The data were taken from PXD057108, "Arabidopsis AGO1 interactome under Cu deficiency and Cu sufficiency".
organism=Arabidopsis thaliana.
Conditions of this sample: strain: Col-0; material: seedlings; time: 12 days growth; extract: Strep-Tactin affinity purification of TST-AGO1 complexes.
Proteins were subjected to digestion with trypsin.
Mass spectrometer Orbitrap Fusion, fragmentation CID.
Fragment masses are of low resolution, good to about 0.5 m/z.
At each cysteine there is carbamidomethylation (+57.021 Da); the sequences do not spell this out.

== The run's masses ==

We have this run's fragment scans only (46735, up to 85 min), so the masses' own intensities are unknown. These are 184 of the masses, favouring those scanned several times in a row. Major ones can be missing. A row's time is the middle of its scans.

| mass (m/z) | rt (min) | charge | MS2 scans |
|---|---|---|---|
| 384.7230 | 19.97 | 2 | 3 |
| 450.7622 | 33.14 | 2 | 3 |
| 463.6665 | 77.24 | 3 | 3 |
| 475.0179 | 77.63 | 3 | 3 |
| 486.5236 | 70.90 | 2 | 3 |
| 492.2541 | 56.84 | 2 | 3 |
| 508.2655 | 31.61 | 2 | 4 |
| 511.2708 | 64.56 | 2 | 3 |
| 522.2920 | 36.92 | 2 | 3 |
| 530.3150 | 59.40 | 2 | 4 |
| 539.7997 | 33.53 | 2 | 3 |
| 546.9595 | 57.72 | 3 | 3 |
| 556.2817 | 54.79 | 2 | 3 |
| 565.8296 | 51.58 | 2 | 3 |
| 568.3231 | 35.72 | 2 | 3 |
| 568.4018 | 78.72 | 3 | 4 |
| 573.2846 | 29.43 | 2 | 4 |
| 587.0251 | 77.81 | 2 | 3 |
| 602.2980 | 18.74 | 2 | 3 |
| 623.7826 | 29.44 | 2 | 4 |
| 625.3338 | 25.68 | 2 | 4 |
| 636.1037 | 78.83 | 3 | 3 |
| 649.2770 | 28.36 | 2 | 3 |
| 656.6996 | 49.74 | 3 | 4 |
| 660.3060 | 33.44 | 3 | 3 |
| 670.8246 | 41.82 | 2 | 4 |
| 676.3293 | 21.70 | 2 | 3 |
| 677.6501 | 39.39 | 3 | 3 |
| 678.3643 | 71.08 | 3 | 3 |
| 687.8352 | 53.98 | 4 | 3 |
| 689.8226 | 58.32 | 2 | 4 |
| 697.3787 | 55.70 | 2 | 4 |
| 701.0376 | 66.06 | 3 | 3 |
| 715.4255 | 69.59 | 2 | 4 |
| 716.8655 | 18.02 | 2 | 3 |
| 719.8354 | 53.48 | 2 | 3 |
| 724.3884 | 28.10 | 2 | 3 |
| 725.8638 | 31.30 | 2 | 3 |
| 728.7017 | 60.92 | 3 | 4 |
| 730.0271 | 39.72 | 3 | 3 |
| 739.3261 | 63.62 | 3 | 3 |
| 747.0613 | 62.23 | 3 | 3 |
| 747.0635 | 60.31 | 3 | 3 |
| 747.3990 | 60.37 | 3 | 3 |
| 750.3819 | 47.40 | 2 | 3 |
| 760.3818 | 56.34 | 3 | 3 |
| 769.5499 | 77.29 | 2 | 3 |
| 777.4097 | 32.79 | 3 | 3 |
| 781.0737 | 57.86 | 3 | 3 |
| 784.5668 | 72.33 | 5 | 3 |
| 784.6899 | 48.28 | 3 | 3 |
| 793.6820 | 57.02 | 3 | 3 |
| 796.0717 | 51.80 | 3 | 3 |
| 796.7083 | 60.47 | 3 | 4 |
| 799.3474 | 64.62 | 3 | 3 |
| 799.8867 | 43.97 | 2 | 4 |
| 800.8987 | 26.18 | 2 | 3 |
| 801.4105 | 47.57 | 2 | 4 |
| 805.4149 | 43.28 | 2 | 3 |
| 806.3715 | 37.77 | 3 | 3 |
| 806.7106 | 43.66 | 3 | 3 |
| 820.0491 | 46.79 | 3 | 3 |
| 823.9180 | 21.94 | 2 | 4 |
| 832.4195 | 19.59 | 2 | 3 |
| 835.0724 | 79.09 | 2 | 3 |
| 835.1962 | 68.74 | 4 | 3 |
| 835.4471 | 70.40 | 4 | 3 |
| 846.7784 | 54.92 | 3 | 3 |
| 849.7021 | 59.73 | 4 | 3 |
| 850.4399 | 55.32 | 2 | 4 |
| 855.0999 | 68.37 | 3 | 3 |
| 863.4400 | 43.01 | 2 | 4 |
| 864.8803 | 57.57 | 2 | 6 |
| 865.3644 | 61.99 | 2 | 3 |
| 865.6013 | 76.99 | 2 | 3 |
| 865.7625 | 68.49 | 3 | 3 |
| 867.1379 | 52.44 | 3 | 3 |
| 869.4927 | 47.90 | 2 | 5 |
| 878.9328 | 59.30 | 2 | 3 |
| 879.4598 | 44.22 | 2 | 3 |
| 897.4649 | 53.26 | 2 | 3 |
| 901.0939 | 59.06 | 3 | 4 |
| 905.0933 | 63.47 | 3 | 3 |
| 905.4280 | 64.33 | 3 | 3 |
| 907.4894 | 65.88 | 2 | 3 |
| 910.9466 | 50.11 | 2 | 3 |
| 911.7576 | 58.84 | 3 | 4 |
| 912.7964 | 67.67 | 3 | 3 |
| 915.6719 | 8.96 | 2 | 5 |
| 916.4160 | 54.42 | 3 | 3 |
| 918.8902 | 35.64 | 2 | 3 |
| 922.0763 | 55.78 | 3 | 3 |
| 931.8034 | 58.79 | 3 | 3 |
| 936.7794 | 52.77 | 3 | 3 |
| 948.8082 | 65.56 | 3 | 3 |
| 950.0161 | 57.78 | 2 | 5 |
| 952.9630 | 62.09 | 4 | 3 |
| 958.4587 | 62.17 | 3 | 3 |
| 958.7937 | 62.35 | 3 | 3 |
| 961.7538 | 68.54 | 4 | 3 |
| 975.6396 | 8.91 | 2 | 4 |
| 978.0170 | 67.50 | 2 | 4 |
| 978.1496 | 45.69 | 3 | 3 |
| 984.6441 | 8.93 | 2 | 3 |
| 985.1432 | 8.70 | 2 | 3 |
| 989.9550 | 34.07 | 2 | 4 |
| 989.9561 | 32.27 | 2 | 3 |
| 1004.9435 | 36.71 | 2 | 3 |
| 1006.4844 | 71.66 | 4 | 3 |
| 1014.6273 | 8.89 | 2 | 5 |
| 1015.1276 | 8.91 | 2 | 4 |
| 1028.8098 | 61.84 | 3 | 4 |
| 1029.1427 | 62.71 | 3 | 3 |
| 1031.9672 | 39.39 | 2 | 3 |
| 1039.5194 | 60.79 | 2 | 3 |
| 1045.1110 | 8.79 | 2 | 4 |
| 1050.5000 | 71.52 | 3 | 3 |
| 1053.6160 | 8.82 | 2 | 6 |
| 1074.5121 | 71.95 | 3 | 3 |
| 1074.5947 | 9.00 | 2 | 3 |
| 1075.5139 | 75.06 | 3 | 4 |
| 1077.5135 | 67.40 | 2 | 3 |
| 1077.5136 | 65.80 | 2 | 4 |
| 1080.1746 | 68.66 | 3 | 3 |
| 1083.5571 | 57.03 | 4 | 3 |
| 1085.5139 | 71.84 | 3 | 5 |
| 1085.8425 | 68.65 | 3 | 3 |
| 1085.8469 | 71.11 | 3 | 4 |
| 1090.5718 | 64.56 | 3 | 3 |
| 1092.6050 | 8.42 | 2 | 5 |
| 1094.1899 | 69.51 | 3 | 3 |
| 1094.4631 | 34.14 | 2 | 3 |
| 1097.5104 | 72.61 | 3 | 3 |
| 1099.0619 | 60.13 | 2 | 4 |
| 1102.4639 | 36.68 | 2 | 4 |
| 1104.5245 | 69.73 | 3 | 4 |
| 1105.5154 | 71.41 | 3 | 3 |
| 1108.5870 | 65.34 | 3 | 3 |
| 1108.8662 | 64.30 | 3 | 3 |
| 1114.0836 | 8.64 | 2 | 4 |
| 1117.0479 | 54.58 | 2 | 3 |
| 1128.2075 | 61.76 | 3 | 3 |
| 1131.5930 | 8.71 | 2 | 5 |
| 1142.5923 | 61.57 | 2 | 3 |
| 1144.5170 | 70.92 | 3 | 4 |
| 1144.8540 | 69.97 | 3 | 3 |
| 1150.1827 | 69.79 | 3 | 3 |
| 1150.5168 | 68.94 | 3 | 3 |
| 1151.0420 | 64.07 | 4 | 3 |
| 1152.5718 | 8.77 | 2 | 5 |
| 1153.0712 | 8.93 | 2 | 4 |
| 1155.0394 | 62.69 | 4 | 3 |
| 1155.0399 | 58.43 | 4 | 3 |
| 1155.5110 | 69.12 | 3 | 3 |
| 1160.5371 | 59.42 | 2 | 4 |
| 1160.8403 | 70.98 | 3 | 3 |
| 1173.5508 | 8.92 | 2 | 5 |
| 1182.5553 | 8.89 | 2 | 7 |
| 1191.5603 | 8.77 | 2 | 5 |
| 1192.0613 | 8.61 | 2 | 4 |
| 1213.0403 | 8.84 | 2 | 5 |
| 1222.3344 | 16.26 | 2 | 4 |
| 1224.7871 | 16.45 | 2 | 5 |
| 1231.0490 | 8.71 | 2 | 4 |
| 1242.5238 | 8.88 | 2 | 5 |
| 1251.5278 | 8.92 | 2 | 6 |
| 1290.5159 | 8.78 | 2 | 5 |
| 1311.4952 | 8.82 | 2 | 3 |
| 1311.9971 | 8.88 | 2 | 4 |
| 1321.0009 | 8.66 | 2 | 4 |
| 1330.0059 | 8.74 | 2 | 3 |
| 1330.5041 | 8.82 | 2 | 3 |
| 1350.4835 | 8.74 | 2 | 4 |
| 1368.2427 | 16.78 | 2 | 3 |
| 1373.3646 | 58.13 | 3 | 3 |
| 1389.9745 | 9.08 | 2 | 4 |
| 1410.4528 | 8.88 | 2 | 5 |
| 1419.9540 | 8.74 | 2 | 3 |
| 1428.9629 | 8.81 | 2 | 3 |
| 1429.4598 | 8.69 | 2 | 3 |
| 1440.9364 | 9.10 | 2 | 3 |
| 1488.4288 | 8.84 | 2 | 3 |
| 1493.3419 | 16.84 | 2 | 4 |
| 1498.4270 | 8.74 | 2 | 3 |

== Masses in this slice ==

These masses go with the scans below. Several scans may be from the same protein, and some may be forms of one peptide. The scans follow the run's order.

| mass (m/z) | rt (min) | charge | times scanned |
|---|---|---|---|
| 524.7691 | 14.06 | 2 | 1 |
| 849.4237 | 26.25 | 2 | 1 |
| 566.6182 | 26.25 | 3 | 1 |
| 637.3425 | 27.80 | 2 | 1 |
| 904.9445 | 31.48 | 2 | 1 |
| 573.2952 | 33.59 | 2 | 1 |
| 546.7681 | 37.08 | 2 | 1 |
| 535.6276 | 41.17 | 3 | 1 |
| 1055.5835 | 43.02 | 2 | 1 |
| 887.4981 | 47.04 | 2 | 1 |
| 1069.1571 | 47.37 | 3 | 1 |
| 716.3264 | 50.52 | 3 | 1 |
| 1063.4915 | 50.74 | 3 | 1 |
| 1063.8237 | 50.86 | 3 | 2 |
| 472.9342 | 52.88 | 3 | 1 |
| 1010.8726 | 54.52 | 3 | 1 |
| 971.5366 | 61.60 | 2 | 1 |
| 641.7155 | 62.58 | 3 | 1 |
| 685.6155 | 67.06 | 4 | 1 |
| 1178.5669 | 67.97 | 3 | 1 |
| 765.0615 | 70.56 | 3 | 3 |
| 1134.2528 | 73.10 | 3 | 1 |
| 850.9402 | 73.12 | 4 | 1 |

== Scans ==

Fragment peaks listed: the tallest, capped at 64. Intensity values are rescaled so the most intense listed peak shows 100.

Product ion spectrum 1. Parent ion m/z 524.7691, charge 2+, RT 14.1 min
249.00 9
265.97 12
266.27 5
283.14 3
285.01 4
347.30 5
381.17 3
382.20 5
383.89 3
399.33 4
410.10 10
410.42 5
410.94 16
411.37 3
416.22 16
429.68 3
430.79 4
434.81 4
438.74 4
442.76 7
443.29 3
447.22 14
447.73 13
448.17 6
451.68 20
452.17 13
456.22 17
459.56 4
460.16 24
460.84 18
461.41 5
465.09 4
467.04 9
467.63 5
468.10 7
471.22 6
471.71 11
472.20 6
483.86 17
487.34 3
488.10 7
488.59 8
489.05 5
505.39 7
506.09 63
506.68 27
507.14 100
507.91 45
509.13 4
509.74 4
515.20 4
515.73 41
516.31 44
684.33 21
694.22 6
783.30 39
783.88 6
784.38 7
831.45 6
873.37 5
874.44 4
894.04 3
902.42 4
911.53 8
Peaks accounted for:
- 684.33: y6
- 783.30: y7 +V
- 911.53: y8 +Q
- 456.22: y8 2+
- 265.97: b2 +HQ
- 452.17: b4 +VS
- 694.22: b6 +NQ
- 831.45: b7 +H
- 416.22: b7 2+
- 902.42: b8 +A
- 451.68: b8 2+
- 447.22: y8-H2O 2+
- 249.00: b2-NH3
- 515.73: prec-H2O 2+
Putative IDs:
* HQVSNQHAK	confident

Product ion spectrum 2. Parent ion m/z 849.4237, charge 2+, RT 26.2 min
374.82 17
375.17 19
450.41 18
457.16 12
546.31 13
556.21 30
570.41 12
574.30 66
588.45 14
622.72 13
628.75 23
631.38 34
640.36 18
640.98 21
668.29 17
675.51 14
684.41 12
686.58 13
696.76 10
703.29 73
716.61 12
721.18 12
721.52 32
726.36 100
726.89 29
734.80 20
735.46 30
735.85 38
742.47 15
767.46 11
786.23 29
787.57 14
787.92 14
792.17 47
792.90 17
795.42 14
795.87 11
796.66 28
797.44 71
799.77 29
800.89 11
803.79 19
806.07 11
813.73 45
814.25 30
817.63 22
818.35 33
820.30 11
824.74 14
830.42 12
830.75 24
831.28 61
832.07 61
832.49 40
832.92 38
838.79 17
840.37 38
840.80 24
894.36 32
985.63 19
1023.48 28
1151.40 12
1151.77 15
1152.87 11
Peaks accounted for:
- 450.41: y4
- 894.36: y10
- 1023.48: y11 +E
- 1151.77: y12 +K
- 640.36: y13 2+ +Q
- 726.36: y15 2+ +GD
- 786.23: b7-H2O
- 675.51: b6 or b14 2+
- 840.37: prec-H2O 2+
- 1152.87: y12 iso1
Putative IDs:
* VFGDQKEGSSAAATTTK	probable

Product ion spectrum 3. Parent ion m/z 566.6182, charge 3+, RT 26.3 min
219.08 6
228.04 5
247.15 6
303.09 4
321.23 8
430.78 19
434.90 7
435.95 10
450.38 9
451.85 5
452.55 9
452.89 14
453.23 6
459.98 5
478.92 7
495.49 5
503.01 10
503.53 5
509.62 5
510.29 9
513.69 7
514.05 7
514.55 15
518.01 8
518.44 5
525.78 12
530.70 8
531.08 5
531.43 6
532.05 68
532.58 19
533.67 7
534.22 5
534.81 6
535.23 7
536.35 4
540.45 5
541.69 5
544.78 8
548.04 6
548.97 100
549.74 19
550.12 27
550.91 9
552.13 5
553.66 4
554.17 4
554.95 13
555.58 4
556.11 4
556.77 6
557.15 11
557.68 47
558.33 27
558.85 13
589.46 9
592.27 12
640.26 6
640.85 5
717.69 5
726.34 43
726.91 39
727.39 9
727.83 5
Peaks accounted for:
- 450.38: y4
- 592.27: y6 +AA
- 247.15: b2 +VF
- 589.46: b12 2+
- 544.78: b11-H2O 2+
- 726.34: y15 2+ or b15 2+
Putative IDs:
* VFGDQKEGSSAAATTTK	confident

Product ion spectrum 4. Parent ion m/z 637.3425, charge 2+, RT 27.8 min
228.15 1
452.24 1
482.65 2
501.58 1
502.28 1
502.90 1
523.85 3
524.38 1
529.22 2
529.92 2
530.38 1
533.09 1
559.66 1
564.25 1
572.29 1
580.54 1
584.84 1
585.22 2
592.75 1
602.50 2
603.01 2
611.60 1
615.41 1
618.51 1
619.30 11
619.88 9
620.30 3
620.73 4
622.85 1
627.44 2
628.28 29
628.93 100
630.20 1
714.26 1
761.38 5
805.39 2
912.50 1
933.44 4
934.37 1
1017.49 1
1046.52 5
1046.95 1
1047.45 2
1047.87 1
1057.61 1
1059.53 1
Peaks accounted for:
- 761.38: y7
- 933.44: y9 +GD
- 1046.52: y10 +I
- 523.85: y10 2+
- 627.44: b6
- 628.28: prec-H2O 2+
- 934.37: y9 iso1
Putative IDs:
* QVIGDNGLDSKK	confident

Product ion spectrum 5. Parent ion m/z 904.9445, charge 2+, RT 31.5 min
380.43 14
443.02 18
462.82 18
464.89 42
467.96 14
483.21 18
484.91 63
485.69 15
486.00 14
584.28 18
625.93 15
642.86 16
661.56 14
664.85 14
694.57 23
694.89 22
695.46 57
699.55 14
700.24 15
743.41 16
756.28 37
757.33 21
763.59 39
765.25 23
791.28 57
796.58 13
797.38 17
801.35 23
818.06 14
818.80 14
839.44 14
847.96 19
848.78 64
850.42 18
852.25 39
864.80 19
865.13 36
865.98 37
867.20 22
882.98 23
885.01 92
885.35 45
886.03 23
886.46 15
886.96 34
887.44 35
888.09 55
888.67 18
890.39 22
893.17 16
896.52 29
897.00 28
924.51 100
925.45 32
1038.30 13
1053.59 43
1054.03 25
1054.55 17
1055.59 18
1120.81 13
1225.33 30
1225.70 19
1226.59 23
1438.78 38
Peaks accounted for:
- 699.55: y6
- 924.51: y8 +PQ
- 462.82: y8 2+
- 1053.59: y9 +E
- 1225.70: y11 +GD
- 584.28: b5
- 756.28: b7 +GD
- 885.35: b8 +E
- 818.06: b15 2+
- 757.33: b7 iso1
- 925.45: y8 iso1
Putative IDs:
* KENPDGDEPQNPTLVR	probable

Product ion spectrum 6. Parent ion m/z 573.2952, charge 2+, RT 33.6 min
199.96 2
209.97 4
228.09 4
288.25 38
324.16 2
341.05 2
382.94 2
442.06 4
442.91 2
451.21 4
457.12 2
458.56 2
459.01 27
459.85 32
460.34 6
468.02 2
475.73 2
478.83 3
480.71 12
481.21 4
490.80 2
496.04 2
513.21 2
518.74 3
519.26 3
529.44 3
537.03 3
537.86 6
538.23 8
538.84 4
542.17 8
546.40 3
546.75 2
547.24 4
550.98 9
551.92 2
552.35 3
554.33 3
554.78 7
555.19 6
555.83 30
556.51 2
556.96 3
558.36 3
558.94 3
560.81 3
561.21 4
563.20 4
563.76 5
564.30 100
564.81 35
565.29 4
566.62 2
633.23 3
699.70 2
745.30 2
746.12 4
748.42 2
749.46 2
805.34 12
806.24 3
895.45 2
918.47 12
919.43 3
Against scan 4, this peptide measures about 128.09 Da lighter. Shifted by that mass, divided by the ion's charge: that scan's y7 to 633.23 (y6 here), y9 to 805.34 (y8 here), y10 to 918.47 (y9 here), y10 2+ to 459.85 (y9 2+ here).
Peaks accounted for:
- 519.26: y5
- 633.23: y6 +N
- 805.34: y8 +GD
- 918.47: y9 +I
- 459.85: y9 2+
- 228.09: b2 +QV
- 341.05: b3 +I
- 513.21: b5 +GD
- 209.97: b2-H2O
- 324.16: b3-NH3
- 895.45: b9-NH3
- 564.30: prec-H2O 2+
- 806.24: y8 iso1
- 919.43: y9 iso1
Putative IDs:
* QVIGDNGLDSK	confident

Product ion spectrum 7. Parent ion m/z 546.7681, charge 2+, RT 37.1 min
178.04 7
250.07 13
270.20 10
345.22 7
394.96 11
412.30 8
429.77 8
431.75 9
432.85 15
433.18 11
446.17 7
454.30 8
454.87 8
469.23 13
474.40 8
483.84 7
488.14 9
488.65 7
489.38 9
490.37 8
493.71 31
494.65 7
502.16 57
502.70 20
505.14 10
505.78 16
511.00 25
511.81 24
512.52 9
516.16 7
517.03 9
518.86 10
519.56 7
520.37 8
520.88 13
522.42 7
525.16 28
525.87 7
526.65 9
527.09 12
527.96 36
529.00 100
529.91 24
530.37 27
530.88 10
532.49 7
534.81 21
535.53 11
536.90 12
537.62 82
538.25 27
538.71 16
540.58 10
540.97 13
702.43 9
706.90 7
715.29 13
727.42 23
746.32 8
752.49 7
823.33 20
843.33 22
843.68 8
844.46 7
Peaks accounted for:
- 250.07: y2 +CA
- 525.16: y4 +FQ
- 823.33: y7 +PSN
- 270.20: b2 +RL
- 454.30: b4 +PS
- 715.29: b6 +NF
- 843.33: b7 +Q
- 502.16: b8 2+ +C
- 537.62: prec-H2O 2+
Putative IDs:
* RLPSNFQCA	confident

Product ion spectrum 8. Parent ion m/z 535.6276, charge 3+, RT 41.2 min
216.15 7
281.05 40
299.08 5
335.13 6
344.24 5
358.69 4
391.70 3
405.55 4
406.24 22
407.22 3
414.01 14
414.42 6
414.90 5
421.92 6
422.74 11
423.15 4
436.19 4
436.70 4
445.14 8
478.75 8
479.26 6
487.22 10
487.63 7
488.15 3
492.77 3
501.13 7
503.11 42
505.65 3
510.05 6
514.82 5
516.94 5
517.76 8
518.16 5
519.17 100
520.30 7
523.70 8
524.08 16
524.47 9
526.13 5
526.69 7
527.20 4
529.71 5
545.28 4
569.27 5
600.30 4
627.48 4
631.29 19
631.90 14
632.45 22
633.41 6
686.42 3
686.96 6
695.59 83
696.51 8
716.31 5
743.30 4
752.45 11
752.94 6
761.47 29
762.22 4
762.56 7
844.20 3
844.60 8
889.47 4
Peaks accounted for:
- 335.13: y3 +STK
- 406.24: y4 +A
- 632.45: y6 +II
- 761.47: y7 +E
- 889.47: y8 +Q
- 445.14: y8 2+
- 631.29: y11 2+ +PQF
- 695.59: y12 2+ +K
- 752.45: y13 2+ +N
- 216.15: b2 +TN
- 344.24: b3 +K
- 569.27: b5 +PQ
- 716.31: b6 +F
- 844.60: b7 +Q
- 422.74: b7 2+
- 487.22: b8 2+ +E
- 414.01: b7-H2O 2+
- 519.17: y5 or y9 2+
- 407.22: y4 iso1
- 633.41: y6 iso1
Putative IDs:
* TNKPQFQEIIASTK	confident

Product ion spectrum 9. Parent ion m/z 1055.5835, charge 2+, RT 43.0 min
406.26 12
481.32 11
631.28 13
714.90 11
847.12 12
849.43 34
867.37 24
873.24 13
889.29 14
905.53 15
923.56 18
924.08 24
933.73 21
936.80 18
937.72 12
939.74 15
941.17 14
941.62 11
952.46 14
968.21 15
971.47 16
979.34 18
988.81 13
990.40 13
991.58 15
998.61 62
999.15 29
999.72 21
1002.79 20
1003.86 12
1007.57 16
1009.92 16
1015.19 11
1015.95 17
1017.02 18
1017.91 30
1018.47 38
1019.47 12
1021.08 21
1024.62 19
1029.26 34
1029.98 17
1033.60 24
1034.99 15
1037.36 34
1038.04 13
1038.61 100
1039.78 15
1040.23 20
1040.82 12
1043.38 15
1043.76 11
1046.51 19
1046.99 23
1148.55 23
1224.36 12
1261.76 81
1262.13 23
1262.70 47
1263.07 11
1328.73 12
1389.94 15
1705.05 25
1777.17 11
Peaks accounted for:
- 406.26: y4
- 1261.76: y11
- 1389.94: y12 +K
- 867.37: y15 2+ +KTN
- 849.43: b7
- 1705.05: b14
- 1046.99: prec-H2O 2+
Putative IDs:
* TYLKTNKPQFQEIIASTK	probable

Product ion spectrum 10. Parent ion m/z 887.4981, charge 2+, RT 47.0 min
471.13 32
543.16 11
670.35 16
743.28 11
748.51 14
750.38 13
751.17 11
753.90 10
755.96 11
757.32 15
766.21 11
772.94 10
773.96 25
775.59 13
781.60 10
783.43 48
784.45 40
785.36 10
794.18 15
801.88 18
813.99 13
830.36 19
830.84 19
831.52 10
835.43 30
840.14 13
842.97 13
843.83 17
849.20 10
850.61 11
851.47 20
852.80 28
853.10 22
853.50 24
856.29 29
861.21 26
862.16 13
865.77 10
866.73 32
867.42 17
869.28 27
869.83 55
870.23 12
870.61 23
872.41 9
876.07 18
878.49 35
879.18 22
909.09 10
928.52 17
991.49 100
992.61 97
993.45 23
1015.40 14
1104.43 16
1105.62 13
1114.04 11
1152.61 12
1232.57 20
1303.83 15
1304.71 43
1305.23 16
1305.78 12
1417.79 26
Peaks accounted for:
- 991.49: y9
- 1104.43: y10 +I
- 1232.57: y11 +Q
- 1303.83: y12 +A
- 772.94: y14 2+ +KI
- 471.13: b5
- 670.35: b7 +AQ
- 783.43: b8 +I
- 878.49: prec-H2O 2+
- 1105.62: y10 iso1
Putative IDs:
* ATGKIAQIPVSEAYLGR	probable

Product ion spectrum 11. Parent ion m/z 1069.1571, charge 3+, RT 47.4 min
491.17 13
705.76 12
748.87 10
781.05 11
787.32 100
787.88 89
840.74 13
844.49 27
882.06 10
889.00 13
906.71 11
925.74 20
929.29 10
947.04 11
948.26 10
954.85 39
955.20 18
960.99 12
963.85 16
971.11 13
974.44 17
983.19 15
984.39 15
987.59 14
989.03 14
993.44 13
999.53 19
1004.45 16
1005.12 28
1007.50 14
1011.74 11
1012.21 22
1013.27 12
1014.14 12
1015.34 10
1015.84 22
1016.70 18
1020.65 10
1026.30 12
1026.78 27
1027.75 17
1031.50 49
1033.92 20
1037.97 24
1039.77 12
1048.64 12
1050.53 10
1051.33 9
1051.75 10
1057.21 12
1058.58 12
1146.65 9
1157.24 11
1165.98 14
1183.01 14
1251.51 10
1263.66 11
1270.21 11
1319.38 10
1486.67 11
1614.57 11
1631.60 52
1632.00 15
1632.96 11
Peaks accounted for:
- 787.32: y15 2+
- 844.49: y16 2+ +N
- 999.53: y18 2+ +FY
- 1270.21: y23 2+
- 1632.00: b15
- 1026.30: b19 2+
- 1632.96: b15 iso1
Putative IDs:
* QQPPAGSTPSQQFYNPPQPQPSM[+15.9949]YDGAGGR isolated at M+1	probable

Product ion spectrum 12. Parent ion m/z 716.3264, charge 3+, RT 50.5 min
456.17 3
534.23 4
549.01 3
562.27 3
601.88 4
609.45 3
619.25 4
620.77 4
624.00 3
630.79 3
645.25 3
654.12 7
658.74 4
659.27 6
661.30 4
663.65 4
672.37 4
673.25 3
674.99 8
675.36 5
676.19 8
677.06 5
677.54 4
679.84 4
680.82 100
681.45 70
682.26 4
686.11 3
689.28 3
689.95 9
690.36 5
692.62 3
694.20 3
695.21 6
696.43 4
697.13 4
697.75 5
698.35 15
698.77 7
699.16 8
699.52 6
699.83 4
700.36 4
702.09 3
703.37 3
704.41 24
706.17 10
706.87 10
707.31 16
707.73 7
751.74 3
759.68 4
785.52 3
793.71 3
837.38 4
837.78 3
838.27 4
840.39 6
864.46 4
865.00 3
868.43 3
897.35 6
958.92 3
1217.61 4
Peaks accounted for:
- 562.27: y6
- 619.25: y7 +G
- 676.19: y8 +G
- 456.17: b5
- 840.39: b9
- 677.06: y8 iso1
Putative IDs:
* SPASLPDATPFTDGGGGGGGDTGR	probable

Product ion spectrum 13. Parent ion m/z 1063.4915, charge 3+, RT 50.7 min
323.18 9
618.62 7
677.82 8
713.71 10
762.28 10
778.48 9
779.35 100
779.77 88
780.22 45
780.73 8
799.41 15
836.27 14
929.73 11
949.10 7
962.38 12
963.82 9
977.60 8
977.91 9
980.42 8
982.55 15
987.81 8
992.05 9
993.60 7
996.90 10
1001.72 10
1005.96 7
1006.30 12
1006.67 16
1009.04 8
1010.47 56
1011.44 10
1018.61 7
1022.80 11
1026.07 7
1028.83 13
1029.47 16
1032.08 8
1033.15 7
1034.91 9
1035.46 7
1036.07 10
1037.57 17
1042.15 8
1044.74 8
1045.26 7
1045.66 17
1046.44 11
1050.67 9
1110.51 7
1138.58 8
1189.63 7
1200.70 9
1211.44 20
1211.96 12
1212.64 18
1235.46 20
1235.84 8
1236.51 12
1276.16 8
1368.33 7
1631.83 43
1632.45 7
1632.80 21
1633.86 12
Peaks accounted for:
- 1010.47: y10
- 1235.46: y12 +PQ
- 618.62: y12 2+
- 779.35: y15 2+ +PPQ
- 1211.44: y22 2+
- 1631.83: b15
- 977.91: b18 2+ +PPQ
- 1026.07: b19 2+ +P
- 993.60: y10-NH3
- 982.55: y18-H2O 2+
- 1110.51: y20-H2O 2+
- 1189.63: b12-H2O
- 1138.58: y11 or b21 2+
- 1011.44: y10 iso1
Putative IDs:
* QQPPAGSTPSQQFYNPPQPQPSMYDGAGGR	possible

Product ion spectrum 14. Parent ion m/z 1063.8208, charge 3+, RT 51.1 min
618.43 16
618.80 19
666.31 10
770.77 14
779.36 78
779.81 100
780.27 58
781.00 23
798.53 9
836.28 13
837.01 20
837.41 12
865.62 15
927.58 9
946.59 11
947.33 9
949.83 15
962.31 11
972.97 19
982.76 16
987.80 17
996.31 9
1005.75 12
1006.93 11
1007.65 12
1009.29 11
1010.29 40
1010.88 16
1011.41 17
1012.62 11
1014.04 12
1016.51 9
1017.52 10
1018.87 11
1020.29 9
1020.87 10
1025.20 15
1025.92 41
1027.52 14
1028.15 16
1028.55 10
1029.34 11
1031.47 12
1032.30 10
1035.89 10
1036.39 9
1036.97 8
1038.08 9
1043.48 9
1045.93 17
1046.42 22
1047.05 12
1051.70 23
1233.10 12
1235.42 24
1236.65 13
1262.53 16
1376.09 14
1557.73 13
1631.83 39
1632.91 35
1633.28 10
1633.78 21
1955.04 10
Peaks accounted for:
- 1010.29: y10
- 1235.42: y12 +PQ
- 618.43: y12 2+
- 1557.73: y15 +PPQ
- 779.81: y15 2+
- 1262.53: y23 2+
- 666.31: b7
- 1631.83: b15
- 1025.92: b19 2+
- 1632.91: b15 iso1
Putative IDs:
* QQPPAGSTPSQQFYNPPQPQPSMYDGAGGR isolated at M+1	unlikely
* QQPPAGSTPSQQFYN[+0.9840]PPQPQPSMYDGAGGR	unlikely
* QQPPAGSTPSQQ[+0.9840]FYNPPQPQPSMYDGAGGR	unlikely
* QQPPAGSTPSQ[+0.9840]QFYNPPQPQPSMYDGAGGR	unlikely

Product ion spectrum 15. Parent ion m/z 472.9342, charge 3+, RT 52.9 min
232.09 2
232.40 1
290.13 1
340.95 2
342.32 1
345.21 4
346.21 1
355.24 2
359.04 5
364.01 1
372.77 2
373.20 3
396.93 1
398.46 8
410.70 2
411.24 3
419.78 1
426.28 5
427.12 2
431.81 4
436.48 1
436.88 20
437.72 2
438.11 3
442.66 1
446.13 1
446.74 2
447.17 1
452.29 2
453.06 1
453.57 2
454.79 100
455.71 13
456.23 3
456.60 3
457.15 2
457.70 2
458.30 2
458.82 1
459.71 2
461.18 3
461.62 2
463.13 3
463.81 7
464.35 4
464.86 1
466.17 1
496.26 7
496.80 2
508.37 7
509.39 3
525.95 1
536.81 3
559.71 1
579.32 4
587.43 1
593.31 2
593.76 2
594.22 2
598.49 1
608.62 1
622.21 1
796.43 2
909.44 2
Peaks accounted for:
- 232.09: y2 +GR
- 345.21: y3 +L
- 508.37: y4 +Y
- 579.32: y5 +A
- 496.26: y9 2+
- 426.28: b4
- 454.79: b9 2+
- 536.81: b10 2+ +Y
- 593.31: b11 2+ +L
- 427.12: b4 iso1
- 509.39: y4 iso1
Putative IDs:
* IAQIPVSEAYLGR	probable

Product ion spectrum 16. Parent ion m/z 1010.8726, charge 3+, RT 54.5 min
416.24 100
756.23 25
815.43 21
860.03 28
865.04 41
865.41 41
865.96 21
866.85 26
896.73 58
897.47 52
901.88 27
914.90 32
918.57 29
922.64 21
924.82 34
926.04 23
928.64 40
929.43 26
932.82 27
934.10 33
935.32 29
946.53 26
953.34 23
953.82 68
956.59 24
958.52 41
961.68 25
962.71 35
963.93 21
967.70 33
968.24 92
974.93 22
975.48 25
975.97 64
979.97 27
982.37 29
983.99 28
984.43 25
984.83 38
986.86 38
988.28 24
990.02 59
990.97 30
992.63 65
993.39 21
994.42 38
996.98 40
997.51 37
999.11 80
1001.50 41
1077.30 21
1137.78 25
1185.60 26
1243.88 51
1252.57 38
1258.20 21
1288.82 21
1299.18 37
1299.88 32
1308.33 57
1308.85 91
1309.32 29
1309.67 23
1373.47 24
Peaks accounted for:
- 416.24: y4
- 815.43: y8
- 928.64: y9 +L
- 1185.60: y12 +GTV
- 1252.57: y23 2+
- 1373.47: y25 2+ +IE
- 968.24: y26 3+ +R
- 1308.33: b23 2+
Putative IDs:
* ERIEQYNREVTIVNTGTVLQVGDGIAR	possible

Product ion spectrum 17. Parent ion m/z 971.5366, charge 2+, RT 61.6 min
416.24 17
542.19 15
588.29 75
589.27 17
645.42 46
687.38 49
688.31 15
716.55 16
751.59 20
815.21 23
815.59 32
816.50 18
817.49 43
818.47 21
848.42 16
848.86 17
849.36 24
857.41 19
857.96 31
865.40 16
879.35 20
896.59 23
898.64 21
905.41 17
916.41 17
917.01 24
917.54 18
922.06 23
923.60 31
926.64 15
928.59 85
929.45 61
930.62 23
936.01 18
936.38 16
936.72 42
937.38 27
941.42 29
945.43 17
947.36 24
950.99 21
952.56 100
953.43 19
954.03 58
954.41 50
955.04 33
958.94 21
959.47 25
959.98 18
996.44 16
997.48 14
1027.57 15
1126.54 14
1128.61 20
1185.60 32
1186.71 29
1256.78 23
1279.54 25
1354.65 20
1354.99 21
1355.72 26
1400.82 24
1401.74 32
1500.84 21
Peaks accounted for:
- 416.24: y4
- 588.29: y6 +GD
- 687.38: y7 +V
- 815.59: y8 +Q
- 928.59: y9 +L
- 1027.57: y10 +V
- 1128.61: y11 +T
- 1185.60: y12 +G
- 1400.82: y14 +NT
- 857.96: y17 2+ +TIV
- 542.19: b5
- 1354.65: b13
- 996.44: b10-H2O
- 589.27: y6 iso1
- 688.31: y7 iso1
- 816.50: y8 iso1
- 929.45: y9 iso1
- 1186.71: y12 iso1
Putative IDs:
* EVTIVNTGTVLQVGDGIAR	confident

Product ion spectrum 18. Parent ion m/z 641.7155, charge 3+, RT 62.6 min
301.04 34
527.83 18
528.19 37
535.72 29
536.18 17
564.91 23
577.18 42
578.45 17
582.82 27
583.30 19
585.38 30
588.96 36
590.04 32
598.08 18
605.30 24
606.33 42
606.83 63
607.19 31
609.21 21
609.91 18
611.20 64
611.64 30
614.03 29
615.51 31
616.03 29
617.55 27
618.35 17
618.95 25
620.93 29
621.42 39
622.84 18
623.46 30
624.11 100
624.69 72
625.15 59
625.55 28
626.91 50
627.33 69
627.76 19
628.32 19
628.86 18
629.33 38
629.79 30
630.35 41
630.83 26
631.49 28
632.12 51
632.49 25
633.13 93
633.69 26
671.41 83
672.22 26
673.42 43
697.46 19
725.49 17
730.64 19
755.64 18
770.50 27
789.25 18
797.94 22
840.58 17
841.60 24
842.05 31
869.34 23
Peaks accounted for:
- 301.04: y3 +GPK
- 671.41: y7
- 770.50: y8 +V
- 841.60: y17 2+
- 627.33: b12 2+
- 755.64: b15 2+ +GVT
- 840.58: b17 2+ +LG
- 672.22: y7 iso1
Putative IDs:
* LQTGVNKLADLVGVTLGPK	probable

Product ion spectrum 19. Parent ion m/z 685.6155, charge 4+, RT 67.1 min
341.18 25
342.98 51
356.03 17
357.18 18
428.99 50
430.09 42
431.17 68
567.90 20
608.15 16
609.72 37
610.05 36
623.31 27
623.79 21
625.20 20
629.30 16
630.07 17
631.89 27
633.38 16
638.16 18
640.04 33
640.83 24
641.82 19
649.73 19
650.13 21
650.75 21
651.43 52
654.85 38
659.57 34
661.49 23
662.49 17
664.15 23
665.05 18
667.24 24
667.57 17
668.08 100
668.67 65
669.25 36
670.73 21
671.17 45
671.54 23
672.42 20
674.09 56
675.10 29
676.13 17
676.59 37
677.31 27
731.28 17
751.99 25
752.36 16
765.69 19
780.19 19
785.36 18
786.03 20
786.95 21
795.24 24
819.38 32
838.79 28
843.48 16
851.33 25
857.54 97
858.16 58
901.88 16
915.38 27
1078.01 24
Peaks accounted for: none
Putative IDs: unassigned

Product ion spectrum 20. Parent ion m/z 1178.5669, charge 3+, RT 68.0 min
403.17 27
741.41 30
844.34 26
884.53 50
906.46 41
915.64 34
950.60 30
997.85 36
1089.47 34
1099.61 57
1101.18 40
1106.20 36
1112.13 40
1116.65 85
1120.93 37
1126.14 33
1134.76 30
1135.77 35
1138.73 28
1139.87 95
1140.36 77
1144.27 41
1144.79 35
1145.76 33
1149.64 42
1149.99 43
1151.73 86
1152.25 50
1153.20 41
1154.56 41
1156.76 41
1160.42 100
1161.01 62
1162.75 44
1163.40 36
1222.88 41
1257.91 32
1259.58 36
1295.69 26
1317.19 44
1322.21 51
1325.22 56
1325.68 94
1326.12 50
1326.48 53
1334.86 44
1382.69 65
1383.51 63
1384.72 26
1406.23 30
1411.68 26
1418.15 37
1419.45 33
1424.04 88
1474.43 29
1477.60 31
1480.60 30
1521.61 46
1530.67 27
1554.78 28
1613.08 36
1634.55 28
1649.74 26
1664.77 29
Peaks accounted for: none
Putative IDs: not identified

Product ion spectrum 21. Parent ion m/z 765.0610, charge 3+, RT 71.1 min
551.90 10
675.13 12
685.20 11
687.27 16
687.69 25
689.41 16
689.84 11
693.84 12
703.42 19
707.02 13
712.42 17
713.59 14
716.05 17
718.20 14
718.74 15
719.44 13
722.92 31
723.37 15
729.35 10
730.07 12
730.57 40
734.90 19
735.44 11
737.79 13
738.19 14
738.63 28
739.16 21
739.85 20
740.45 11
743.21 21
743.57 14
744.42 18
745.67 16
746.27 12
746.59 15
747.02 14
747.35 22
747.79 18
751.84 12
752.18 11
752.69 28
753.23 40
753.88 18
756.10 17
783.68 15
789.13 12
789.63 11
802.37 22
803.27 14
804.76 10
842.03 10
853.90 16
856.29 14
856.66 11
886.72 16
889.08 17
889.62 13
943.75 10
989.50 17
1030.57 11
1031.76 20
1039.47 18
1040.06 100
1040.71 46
Peaks accounted for:
- 789.63: y13 2+
- 853.90: y14 2+ +E
- 889.62: y15 2+ +A
- 989.50: y17 2+ +AE
- 1040.06: y18 2+ +T
- 689.41: b13 2+
Putative IDs:
* TLTAEAESFLKEGIQEQ[+0.9840]LER	likely
* TLTAEAESFLKEGIQ[+0.9840]EQLER	unlikely
The doubt is over which residue is modified.

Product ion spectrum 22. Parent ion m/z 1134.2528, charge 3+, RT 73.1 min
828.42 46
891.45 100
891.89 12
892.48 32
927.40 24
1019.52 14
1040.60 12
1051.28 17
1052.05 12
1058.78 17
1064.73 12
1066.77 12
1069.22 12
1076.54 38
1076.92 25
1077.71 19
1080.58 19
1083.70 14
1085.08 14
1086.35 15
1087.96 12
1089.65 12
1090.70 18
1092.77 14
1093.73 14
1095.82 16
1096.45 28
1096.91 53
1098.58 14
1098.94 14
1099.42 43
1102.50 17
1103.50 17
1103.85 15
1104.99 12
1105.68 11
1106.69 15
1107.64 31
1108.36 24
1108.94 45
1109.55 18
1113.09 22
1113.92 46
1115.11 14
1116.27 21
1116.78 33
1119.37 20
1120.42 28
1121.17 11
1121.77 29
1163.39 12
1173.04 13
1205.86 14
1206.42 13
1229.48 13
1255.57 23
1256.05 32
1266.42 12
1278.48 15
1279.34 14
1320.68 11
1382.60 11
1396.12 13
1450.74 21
Peaks accounted for:
- 891.45: y9
- 1019.52: y11 +GA
- 1076.54: y12 +G
- 1450.74: y15 +MNE
- 1116.78: y22 2+
- 1098.94: b20 2+
- 1163.39: b21 2+ +E
- 1256.05: b24 2+ +GGA
Putative IDs:
* KLTENGQAVDLNVVLDKLMNEGGAPPGGFFGGR	probable

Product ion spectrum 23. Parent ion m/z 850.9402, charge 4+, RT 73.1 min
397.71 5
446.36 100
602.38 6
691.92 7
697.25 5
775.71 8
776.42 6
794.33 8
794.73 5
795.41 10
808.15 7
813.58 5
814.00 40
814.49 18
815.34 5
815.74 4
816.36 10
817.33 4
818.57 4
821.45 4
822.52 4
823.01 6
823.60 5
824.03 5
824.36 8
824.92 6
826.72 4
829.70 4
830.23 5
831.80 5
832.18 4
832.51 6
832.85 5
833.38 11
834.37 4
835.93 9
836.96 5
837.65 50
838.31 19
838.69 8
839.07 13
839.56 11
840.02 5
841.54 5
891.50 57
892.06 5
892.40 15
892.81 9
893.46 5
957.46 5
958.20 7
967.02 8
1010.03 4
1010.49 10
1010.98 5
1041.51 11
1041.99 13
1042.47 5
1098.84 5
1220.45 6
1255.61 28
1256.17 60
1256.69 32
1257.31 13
Peaks accounted for:
- 697.25: y7
- 794.33: y8 +P
- 891.50: y9 +P
- 446.36: y9 2+
- 1010.49: y20 2+
- 1041.99: b19 2+
- 814.00: b23 3+
- 824.36: b8-H2O
- 967.02: b18-H2O 2+
- 814.49: a8
- 837.65: b24 3+ or y17-H2O 2+
- 1255.61: b24 2+ or a12
Putative IDs:
* KLTENGQAVDLNVVLDKLMNEGGAPPGGFFGGR	probable

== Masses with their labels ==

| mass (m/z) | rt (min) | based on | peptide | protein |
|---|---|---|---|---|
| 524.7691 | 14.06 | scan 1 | HQVSNQHAK | Proline-rich receptor-like kinase, putative (DUF1421) (F4J3J5) |
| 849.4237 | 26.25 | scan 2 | VFGDQKEGSSAAATTTK | UXS2 |
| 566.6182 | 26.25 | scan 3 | VFGDQKEGSSAAATTTK | UXS2 |
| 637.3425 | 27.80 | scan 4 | QVIGDNGLDSKK | Proline-rich receptor-like kinase, putative (DUF1421) (F4J3J5) |
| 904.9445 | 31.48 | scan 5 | KENPDGDEPQNPTLVR | AMPD |
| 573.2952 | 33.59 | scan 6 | QVIGDNGLDSK | Proline-rich receptor-like kinase, putative (DUF1421) (F4J3J5) |
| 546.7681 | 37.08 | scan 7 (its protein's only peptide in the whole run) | RLPSNFQCA | At4g12490 (rests on one peptide) |
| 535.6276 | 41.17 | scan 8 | TNKPQFQEIIASTK | atpA |
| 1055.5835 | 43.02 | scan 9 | TYLKTNKPQFQEIIASTK | atpA |
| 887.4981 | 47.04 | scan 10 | ATGKIAQIPVSEAYLGR | atpA |
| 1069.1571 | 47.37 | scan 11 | QQPPAGSTPSQQFYNPPQPQPSM[+15.9949]YDGAGGR isolated at M+1 | Proline-rich receptor-like kinase, putative (DUF1421) (F4J3J5) |
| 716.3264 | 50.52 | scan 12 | SPASLPDATPFTDGGGGGGGDTGR | AMPD |
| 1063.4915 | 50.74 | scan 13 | QQPPAGSTPSQQFYNPPQPQPSMYDGAGGR (uncertain) | Proline-rich receptor-like kinase, putative (DUF1421) (F4J3J5), if the peptide is right |
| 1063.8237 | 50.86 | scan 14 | QQPPAGSTPSQQFYNPPQPQPSMYDGAGGR isolated at M+1 (only a guess) | Proline-rich receptor-like kinase, putative (DUF1421) (F4J3J5), if the peptide is right |
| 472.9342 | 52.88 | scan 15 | IAQIPVSEAYLGR | atpA |
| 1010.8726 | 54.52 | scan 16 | ERIEQYNREVTIVNTGTVLQVGDGIAR (uncertain) | atpA, if the peptide is right |
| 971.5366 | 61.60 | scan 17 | EVTIVNTGTVLQVGDGIAR | atpA |
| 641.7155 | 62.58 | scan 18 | LQTGVNKLADLVGVTLGPK | CPN60B2 |
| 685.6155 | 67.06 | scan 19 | no label | - |
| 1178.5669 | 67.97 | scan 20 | no label | - |
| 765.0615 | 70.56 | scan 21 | TLTAEAESFLKEGIQEQ[+0.9840]LER (uncertain) | atpA, if the peptide is right |
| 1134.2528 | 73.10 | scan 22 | KLTENGQAVDLNVVLDKLMNEGGAPPGGFFGGR | Proline-rich receptor-like kinase, putative (DUF1421) (F4J3J5) |
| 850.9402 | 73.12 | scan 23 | KLTENGQAVDLNVVLDKLMNEGGAPPGGFFGGR | Proline-rich receptor-like kinase, putative (DUF1421) (F4J3J5) |

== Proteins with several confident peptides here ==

- Scans 1, 4, 6, 11, 22 and 23: 5 peptides of Proline-rich receptor-like kinase, putative (DUF1421) (At3g01560, F4J3J5). These scans cover residues 41-52, 219-227, 355-384 and 479-511 of its 511 residues. Scans 13 and 14 may belong here too.
- Scans 5 and 12: 2 peptides of AMP deaminase (AMPD, O80452). These scans cover residues 42-57 and 73-96 of its 839 residues.
- Scans 8, 9, 10, 15 and 17: 5 peptides of ATP synthase subunit alpha, chloroplastic (atpA, P56757). These scans cover residues 23-41, 91-107 and 463-480 of its 507 residues. Scans 16 and 21 may belong here too.